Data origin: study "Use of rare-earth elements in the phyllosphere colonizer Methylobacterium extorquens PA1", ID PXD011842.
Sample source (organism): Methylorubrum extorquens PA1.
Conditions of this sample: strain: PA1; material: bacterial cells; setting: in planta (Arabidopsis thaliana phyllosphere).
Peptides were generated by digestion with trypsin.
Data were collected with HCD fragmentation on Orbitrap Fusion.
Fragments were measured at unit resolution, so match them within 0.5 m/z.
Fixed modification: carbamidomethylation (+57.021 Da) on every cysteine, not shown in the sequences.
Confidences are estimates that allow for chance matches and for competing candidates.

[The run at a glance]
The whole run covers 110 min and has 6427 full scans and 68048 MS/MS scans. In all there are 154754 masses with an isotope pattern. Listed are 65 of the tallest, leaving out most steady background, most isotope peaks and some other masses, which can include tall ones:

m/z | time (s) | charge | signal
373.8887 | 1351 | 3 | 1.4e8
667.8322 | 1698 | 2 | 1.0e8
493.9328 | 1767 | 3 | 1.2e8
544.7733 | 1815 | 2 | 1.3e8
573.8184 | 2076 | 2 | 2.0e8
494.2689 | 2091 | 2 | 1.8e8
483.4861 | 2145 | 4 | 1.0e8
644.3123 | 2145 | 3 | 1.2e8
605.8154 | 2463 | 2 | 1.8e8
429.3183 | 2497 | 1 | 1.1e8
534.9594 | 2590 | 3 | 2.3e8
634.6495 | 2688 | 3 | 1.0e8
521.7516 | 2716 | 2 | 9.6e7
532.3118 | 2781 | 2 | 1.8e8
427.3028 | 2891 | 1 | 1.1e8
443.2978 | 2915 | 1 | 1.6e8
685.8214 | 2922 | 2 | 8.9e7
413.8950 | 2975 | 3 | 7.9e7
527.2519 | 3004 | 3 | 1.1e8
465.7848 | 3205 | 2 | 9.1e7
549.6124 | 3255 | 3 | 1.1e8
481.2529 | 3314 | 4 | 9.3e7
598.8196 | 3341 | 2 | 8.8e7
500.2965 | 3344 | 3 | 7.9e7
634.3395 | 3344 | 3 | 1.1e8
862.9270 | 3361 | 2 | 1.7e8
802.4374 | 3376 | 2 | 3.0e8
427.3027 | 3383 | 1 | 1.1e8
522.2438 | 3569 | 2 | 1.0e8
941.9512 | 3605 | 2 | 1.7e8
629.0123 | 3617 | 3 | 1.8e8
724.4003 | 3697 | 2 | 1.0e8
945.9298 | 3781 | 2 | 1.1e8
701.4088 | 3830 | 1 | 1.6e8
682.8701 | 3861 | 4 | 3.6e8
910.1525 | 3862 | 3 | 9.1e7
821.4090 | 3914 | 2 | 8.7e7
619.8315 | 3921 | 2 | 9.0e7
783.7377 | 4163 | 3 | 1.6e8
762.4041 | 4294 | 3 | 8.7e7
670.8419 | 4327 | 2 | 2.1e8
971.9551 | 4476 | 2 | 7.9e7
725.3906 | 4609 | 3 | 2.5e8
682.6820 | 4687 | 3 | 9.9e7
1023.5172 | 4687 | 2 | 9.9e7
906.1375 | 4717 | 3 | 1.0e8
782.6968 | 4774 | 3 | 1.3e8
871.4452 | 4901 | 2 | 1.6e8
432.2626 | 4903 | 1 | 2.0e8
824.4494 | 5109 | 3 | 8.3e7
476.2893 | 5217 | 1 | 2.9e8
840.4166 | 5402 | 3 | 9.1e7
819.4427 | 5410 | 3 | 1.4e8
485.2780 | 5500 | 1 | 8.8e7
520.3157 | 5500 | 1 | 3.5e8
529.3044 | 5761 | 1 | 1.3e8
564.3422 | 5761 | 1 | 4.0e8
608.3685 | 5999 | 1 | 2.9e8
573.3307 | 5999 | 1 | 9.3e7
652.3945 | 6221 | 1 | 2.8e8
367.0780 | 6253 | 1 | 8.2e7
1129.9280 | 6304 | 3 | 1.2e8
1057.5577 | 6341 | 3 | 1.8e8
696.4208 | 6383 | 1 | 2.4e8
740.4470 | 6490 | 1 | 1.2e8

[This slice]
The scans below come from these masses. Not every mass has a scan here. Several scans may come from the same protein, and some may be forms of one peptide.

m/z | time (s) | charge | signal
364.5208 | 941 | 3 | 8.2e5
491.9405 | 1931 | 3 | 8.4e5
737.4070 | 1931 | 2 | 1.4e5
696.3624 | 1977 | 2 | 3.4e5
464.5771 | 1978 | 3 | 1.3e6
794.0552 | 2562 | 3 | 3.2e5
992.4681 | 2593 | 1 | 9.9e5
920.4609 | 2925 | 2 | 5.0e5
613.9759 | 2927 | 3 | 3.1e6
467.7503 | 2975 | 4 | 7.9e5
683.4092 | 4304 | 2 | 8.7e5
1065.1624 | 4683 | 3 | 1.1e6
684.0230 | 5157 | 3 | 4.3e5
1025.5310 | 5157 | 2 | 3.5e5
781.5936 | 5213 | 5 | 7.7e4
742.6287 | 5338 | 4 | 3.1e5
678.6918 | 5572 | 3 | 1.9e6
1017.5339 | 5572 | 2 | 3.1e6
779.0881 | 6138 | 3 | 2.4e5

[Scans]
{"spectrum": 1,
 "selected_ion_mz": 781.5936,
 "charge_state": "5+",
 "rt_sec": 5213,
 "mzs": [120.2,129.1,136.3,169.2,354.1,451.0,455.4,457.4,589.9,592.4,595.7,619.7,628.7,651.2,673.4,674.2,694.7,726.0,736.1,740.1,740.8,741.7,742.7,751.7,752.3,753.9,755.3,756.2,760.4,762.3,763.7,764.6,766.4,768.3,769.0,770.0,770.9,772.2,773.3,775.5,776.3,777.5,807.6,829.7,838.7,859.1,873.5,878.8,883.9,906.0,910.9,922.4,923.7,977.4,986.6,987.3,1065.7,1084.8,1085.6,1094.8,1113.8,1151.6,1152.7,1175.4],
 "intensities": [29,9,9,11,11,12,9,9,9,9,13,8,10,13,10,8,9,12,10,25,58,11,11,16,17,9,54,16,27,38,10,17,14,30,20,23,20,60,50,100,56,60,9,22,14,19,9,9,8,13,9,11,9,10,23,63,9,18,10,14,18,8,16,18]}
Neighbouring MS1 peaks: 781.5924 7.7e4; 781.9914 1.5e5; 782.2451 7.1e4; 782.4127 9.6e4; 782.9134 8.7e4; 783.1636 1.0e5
Possible peptides: not identified

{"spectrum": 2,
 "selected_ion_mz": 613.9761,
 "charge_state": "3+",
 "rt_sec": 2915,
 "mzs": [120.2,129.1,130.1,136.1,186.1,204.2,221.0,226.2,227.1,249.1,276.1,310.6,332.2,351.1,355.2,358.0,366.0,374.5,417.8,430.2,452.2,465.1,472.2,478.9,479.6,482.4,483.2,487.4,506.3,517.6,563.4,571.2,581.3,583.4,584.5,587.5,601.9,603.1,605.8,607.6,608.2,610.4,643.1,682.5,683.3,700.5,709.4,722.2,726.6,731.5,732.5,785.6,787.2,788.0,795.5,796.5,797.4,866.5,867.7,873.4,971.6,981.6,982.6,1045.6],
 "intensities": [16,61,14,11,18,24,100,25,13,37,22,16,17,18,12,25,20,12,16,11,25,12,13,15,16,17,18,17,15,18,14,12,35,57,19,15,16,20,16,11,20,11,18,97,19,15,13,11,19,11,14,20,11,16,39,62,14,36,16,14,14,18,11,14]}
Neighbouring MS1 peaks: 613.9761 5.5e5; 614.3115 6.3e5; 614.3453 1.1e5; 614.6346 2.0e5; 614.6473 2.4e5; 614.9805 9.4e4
Possible peptides:
1. TFKPEQQDALTETFGK - 99%
Explained peaks:
- 204.2: y2
- 351.1: y3
- 452.2: y4
- 581.3: y5
- 682.5: y6
- 795.5: y7
- 866.5: y8
- 981.6: y9
- 732.5: y13++
- 796.5: y14++
- 249.1: b2
- 731.5: b6
- 430.2: b7++
- 1045.6: b9
- 129.1: y1-H2O
- 186.1: y2-H2O
- 478.9: b8-H2O++
- 221.0: a2
- 608.2: p-H2O+++
- 120.2: F immonium
- 683.3: y6 M+1
- 867.7: y8 M+1
- 982.6: y9 M+1

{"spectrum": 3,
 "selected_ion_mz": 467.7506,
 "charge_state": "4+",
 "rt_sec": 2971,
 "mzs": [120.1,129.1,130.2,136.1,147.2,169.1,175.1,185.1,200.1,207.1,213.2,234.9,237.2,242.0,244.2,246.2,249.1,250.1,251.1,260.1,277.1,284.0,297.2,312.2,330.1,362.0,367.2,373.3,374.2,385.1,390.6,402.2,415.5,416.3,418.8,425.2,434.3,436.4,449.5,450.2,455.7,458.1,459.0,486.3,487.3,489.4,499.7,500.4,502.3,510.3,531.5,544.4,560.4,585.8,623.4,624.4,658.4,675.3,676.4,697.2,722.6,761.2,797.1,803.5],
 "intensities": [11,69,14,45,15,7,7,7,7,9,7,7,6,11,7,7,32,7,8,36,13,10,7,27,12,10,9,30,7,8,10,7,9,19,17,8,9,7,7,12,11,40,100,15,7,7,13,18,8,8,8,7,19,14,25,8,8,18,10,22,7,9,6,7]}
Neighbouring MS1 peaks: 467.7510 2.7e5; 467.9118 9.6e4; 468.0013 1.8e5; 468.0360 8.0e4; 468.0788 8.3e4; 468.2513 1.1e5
Possible peptides:
1. LYAKFEEALKN[Deamidated]GAGDLK - 95%
Explained peaks:
- 147.2: y1
- 260.1: y2
- 560.4: y6
- 675.3: y7
- 803.5: y8
- 402.2: y8++
- 459.0: y9++
- 697.2: y13++
- 761.2: y14++
- 585.8: y16+++
- 277.1: b2
- 312.2: b5++
- 129.1: y1-H2O
- 486.3: y5-NH3
- 249.1: a2
- 330.1: y10+++ or b3-H2O
- 623.4: b5 or y12++
- 120.1: F immonium
- 136.1: Y immonium
- 487.3: y5-NH3 M+1
- 676.4: y7 M+1

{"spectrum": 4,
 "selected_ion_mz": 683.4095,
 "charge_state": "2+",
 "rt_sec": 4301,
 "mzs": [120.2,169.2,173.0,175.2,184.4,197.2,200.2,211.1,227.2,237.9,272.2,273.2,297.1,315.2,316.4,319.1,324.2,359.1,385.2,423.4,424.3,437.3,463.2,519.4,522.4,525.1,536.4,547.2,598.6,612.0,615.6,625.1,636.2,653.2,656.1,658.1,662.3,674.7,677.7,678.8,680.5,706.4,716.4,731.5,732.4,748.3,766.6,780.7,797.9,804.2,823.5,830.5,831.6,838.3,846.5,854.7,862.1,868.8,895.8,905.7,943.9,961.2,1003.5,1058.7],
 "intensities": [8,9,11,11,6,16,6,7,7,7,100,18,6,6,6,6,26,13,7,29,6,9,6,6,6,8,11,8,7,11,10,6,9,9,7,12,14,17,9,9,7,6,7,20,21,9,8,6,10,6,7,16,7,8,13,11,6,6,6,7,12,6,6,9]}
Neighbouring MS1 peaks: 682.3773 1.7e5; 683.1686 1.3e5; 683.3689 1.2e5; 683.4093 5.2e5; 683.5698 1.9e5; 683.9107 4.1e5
Possible peptides:
1. VPILIVSGVTDPR - 99%
Explained peaks:
- 175.2: y1
- 272.2: y2
- 731.5: y7
- 830.5: y8
- 197.2: b2
- 423.4: b4
- 536.4: b5
- 169.2: a2
- 674.7: p-H2O++
- 424.3: b4 M+1
- 831.6: y8 M+1

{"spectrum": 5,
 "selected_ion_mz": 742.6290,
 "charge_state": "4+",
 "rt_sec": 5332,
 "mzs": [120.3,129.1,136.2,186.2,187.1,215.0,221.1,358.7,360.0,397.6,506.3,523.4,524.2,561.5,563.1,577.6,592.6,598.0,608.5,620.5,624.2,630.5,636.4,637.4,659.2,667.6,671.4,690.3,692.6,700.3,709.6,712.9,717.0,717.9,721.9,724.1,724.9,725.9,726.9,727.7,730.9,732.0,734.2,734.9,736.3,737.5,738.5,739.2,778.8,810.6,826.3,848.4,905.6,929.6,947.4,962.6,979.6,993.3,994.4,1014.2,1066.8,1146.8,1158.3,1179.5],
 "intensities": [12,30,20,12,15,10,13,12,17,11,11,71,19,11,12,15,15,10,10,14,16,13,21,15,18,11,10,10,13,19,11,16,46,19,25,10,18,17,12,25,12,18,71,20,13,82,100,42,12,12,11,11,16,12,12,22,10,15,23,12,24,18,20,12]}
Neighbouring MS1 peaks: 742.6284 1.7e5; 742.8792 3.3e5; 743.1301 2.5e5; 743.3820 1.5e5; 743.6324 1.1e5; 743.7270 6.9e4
Possible peptides:
1. TFKPEQQDALTETFGKYFVTLYANR - 90%
Explained peaks:
- 523.4: y4
- 636.4: y5
- 737.5: y6
- 1146.8: y9
- 905.6: y15++
- 630.5: b11++
- 993.3: b17++
- 1066.8: b18++
- 506.3: y4-NH3
- 221.1: a2
- 738.5: p-H2O++++
- 120.3: F immonium
- 136.2: Y immonium
- 524.2: y4 M+1

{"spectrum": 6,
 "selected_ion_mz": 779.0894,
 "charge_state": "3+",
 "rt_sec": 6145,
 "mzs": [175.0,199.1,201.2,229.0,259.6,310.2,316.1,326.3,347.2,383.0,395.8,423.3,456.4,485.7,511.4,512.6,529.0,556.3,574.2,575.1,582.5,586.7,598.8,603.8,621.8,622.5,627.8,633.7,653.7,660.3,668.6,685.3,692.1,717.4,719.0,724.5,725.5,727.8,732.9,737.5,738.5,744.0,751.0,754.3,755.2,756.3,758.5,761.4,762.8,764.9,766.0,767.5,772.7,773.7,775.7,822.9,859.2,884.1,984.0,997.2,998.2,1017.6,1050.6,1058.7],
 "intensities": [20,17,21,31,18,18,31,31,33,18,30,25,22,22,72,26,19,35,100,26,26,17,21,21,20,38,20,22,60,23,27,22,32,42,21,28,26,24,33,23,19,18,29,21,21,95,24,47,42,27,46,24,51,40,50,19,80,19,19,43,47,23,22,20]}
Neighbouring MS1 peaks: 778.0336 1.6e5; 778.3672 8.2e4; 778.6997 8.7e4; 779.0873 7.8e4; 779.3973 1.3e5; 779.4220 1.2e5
Possible peptides:
1. AISEVLGGALFMPPDLAAAPAPAR - 85%
Explained peaks:
- 175.0: y1
- 511.4: y5
- 582.5: y6
- 653.7: y7
- 724.5: y8
- 574.2: y12++
- 1058.7: b11
- 997.2: b21++

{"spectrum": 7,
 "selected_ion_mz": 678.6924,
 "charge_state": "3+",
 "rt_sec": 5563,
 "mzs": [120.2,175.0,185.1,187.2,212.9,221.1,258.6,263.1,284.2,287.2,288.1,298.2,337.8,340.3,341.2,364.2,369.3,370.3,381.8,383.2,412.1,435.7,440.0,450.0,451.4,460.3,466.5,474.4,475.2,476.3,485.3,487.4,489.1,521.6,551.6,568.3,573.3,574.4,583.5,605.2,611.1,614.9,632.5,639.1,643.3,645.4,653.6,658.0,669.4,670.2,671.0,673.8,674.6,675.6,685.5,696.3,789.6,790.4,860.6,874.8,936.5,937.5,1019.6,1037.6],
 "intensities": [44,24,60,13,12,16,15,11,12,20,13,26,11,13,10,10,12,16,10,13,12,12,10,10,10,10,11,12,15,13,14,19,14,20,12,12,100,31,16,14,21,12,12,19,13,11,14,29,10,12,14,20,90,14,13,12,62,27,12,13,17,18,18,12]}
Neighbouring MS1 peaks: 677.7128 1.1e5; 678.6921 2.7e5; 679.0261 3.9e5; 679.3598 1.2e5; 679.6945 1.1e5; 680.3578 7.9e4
Possible peptides:
1. LAIVGETLAETFDTPAMVR - 99%
Explained peaks:
- 175.0: y1
- 573.3: y5
- 674.6: y6
- 789.6: y7
- 936.5: y8
- 1037.6: y9
- 185.1: b2
- 298.2: b3
- 583.5: b6 or y10++
- 120.2: F immonium
- 574.4: y5 M+1
- 675.6: y6 M+1
- 790.4: y7 M+1

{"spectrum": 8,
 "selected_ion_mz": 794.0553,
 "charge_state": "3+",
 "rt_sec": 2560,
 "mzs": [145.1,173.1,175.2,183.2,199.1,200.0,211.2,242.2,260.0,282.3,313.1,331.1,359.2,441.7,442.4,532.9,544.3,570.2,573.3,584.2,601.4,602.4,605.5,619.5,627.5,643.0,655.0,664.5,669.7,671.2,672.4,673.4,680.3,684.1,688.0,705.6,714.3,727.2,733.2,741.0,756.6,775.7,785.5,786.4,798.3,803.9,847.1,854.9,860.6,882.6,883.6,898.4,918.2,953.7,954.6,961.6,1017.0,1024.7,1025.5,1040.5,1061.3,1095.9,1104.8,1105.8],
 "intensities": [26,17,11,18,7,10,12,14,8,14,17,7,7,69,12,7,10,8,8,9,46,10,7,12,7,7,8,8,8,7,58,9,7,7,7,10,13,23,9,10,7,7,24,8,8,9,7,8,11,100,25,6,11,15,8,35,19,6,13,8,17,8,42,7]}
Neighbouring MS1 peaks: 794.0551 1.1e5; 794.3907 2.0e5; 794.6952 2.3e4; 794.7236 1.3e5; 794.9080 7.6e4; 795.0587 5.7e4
Possible peptides:
1. TASAQSDIGGHSDEAAPLAGGQALR - 99%
Explained peaks:
- 175.2: y1
- 359.2: y3
- 544.3: y5
- 601.4: y6
- 672.4: y7
- 785.5: y8
- 882.6: y9
- 441.7: y9++
- 953.7: y10
- 1024.7: y11
- 775.7: y16++
- 803.9: y17++
- 860.6: y18++
- 918.2: y19++
- 961.6: y20++
- 1061.3: y22++
- 1104.8: y23++
- 173.1: b2
- 1025.5: b11
- 714.3: b15++
- 798.3: b17++
- 854.9: b18++
- 242.2: b3-H2O
- 313.1: b4-H2O
- 605.5: b13-H2O++
- 705.6: b15-H2O++
- 741.0: b16-H2O++
- 145.1: a2 or y2++
- 602.4: y6 M+1
- 673.4: y7 M+1
- 786.4: y8 M+1
- 883.6: y9 M+1
- 954.6: y10 M+1

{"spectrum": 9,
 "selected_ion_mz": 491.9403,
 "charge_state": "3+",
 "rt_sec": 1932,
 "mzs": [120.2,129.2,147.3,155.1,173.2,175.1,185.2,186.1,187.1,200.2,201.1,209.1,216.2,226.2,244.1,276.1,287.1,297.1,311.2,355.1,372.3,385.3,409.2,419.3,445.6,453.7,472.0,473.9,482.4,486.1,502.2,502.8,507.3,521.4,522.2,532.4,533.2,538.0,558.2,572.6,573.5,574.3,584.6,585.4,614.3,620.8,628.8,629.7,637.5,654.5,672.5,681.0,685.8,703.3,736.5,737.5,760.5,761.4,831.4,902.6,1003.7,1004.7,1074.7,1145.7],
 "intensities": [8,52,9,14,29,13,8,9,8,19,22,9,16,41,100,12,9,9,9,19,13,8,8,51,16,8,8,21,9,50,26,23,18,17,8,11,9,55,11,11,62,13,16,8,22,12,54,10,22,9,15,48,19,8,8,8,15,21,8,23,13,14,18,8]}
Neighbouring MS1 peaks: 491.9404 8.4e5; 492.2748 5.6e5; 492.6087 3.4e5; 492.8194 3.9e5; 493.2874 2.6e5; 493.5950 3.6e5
Possible peptides:
1. LSQAAGGKFQIEPK - 99%
Explained peaks:
- 244.1: y2
- 614.3: y5
- 761.4: y6
- 473.9: y8++
- 1003.7: y9
- 502.2: y9++
- 1074.7: y10
- 538.0: y10++
- 1145.7: y11
- 573.5: y11++
- 637.5: y12++
- 681.0: y13++
- 201.1: b2
- 129.2: y1-H2O
- 226.2: y2-H2O
- 355.1: y3-H2O
- 311.2: b3-H2O
- 173.2: a2
- 372.3: a4
- 120.2: F immonium

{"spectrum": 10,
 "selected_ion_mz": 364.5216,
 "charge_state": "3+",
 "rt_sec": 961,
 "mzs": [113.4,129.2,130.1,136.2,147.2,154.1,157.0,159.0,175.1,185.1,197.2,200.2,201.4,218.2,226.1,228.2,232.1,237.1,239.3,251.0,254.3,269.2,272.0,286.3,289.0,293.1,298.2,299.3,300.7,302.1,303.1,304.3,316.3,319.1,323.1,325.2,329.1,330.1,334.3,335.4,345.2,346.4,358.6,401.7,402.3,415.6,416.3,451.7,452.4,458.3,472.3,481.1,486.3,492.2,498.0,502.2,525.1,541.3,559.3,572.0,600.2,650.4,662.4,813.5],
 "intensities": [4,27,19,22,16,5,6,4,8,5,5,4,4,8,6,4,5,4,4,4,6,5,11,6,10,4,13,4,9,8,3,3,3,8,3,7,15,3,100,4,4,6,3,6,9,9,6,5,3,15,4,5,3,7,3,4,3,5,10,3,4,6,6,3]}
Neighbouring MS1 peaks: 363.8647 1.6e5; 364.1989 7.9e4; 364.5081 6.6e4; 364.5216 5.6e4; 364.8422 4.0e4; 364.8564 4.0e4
Possible peptides:
1. ERTDGMLAAK - 99%
Explained peaks:
- 147.2: y1
- 218.2: y2
- 402.3: y4
- 502.2: b4
- 559.3: b5
- 129.2: y1-H2O
- 200.2: y2-H2O
- 269.2: b2-NH3
- 541.3: b5-H2O

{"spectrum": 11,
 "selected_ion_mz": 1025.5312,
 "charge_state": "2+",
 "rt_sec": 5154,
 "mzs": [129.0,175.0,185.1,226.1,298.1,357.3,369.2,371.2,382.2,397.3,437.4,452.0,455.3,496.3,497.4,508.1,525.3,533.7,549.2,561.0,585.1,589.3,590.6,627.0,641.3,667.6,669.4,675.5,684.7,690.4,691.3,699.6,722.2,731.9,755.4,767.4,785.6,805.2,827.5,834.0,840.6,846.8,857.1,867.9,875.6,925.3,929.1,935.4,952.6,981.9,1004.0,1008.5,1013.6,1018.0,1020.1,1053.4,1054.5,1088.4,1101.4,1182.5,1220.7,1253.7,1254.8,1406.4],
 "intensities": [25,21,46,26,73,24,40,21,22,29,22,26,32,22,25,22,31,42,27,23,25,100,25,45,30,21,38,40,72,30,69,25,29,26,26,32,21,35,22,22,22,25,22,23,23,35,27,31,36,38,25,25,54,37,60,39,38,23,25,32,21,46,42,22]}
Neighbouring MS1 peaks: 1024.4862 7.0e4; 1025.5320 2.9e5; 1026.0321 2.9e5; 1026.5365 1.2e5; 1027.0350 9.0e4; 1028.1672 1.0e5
Relative to scan 7, this peptide measures about 15.99 Da heavier. Recurring here: scan 7's b2, b3 and y1. Moved by the same mass: scan 7's y5 to 589.3, y6 to 690.4, y7 to 805.2, y8 to 952.6, y9 to 1053.4.
Possible peptides:
1. LAIVGETLAETFDTPAM[Oxidation]VR - 99%
Explained peaks:
- 175.0: y1
- 589.3: y5
- 690.4: y6
- 805.2: y7
- 952.6: y8
- 1053.4: y9
- 1182.5: y10
- 1253.7: y11
- 827.5: y15++
- 185.1: b2
- 298.1: b3
- 397.3: b4
- 1254.8: y11 M+1

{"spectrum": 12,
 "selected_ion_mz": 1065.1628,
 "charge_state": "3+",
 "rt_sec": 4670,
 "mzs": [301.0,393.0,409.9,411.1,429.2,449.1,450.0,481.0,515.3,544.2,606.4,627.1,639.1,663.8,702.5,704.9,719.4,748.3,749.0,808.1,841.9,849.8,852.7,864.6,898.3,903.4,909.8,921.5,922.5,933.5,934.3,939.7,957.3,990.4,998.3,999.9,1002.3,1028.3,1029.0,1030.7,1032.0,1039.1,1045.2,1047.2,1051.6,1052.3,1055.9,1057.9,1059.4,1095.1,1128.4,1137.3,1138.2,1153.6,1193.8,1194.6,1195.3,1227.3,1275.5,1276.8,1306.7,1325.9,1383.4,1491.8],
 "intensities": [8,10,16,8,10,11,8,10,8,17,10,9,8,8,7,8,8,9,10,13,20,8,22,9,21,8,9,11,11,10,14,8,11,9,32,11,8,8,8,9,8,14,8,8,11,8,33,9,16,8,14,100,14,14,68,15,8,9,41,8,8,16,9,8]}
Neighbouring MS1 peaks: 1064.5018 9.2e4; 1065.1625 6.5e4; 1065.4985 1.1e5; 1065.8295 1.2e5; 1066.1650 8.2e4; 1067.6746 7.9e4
Possible peptides:
1. PDTDDTYIYDEALGEWRPAGAAAETPAARA - 90%
Explained peaks:
- 1153.6: y13
- 748.3: y15++
- 841.9: y17++
- 898.3: y18++
- 933.5: y19++
- 998.3: y20++
- 1055.9: y21++
- 1137.3: y22++
- 1193.8: y23++
- 1275.5: y24++
- 1325.9: y25++
- 1383.4: y26++
- 429.2: b4
- 544.2: b5
- 808.1: b7
- 921.5: b8
- 849.8: b15++
- 903.4: b8-H2O
- 1059.4: p-H2O+++

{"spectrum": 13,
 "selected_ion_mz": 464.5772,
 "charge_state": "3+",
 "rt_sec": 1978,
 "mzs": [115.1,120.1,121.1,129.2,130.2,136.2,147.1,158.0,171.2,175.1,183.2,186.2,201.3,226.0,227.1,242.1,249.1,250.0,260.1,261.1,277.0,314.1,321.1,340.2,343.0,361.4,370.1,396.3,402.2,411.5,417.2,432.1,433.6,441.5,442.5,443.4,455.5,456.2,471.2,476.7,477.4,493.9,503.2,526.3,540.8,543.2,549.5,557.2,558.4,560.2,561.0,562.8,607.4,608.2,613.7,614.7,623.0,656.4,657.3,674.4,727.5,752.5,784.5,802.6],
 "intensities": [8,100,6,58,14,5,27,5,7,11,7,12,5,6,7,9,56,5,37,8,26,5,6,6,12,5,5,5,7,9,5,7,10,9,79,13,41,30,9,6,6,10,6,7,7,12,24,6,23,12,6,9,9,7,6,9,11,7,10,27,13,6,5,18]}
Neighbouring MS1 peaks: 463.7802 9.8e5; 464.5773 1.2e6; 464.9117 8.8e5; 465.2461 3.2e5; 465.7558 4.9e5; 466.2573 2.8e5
Against scan 3, this peptide measures about 476.26 Da lighter. Recurring here: scan 3's y1, y2 and y6.
Possible peptides:
1. FEEALKNGAGDLK - 99%
Explained peaks:
- 147.1: y1
- 260.1: y2
- 432.1: y4
- 503.2: y5
- 560.2: y6
- 674.4: y7
- 802.6: y8
- 493.9: y10++
- 623.0: y12++
- 277.0: b2
- 129.2: y1-H2O
- 242.1: y2-H2O
- 249.1: a2
- 120.1: F immonium

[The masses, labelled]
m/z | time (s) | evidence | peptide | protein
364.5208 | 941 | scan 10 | ERTDGMLAAK | Toluene tolerance protein (A0A1S1P7T9)
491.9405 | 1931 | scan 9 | LSQAAGGKFQIEPK | Toluene tolerance protein (A0A1S1P7T9)
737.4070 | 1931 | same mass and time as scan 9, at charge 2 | LSQAAGGKFQIEPK | Toluene tolerance protein (A0A1S1P7T9)
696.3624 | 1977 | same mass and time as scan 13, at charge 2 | FEEALKNGAGDLK | Toluene tolerance protein (A0A1S1P7T9)
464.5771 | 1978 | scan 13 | FEEALKNGAGDLK | Toluene tolerance protein (A0A1S1P7T9)
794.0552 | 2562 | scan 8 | TASAQSDIGGHSDEAAPLAGGQALR | Two-component response regulator (A0A2N9AKC9)
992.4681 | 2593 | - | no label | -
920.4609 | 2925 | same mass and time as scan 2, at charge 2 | TFKPEQQDALTETFGK | Toluene tolerance protein (A0A1S1P7T9)
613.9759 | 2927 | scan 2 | TFKPEQQDALTETFGK | Toluene tolerance protein (A0A1S1P7T9)
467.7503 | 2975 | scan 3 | LYAKFEEALKN[Deamidated]GAGDLK | Toluene tolerance protein (A0A1S1P7T9)
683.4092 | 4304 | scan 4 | VPILIVSGVTDPR | Two-component response regulator (A0A2N9AKC9)
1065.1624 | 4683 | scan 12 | PDTDDTYIYDEALGEWRPAGAAAETPAARA | yjdM
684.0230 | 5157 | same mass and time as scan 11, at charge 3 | LAIVGETLAETFDTPAM[Oxidation]VR | Toluene tolerance protein (A0A1S1P7T9)
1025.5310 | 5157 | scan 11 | LAIVGETLAETFDTPAM[Oxidation]VR | Toluene tolerance protein (A0A1S1P7T9)
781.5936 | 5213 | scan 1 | no label | -
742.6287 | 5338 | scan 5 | TFKPEQQDALTETFGKYFVTLYANR | Toluene tolerance protein (A0A1S1P7T9)
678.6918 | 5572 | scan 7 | LAIVGETLAETFDTPAMVR | Toluene tolerance protein (A0A1S1P7T9)
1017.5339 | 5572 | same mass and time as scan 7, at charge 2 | LAIVGETLAETFDTPAMVR | Toluene tolerance protein (A0A1S1P7T9)
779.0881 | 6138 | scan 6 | AISEVLGGALFMPPDLAAAPAPAR | Two-component response regulator (A0A2N9AKC9)

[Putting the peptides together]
- Scans 2, 3, 5, 7, 9, 10, 11 and 13: 7 peptides of Toluene tolerance protein (BK022_15505, A0A1S1P7T9, Methylorubrum extorquens). These scans cover residues 39-55, 58-76, 85-123 and 193-202 of its 207 residues.
- Scans 4, 6 and 8: 3 peptides of Two-component response regulator (TK0001_1219, A0A2N9AKC9, Methylorubrum extorquens). These scans cover residues 5-29, 103-115 and 141-164 of its 244 residues.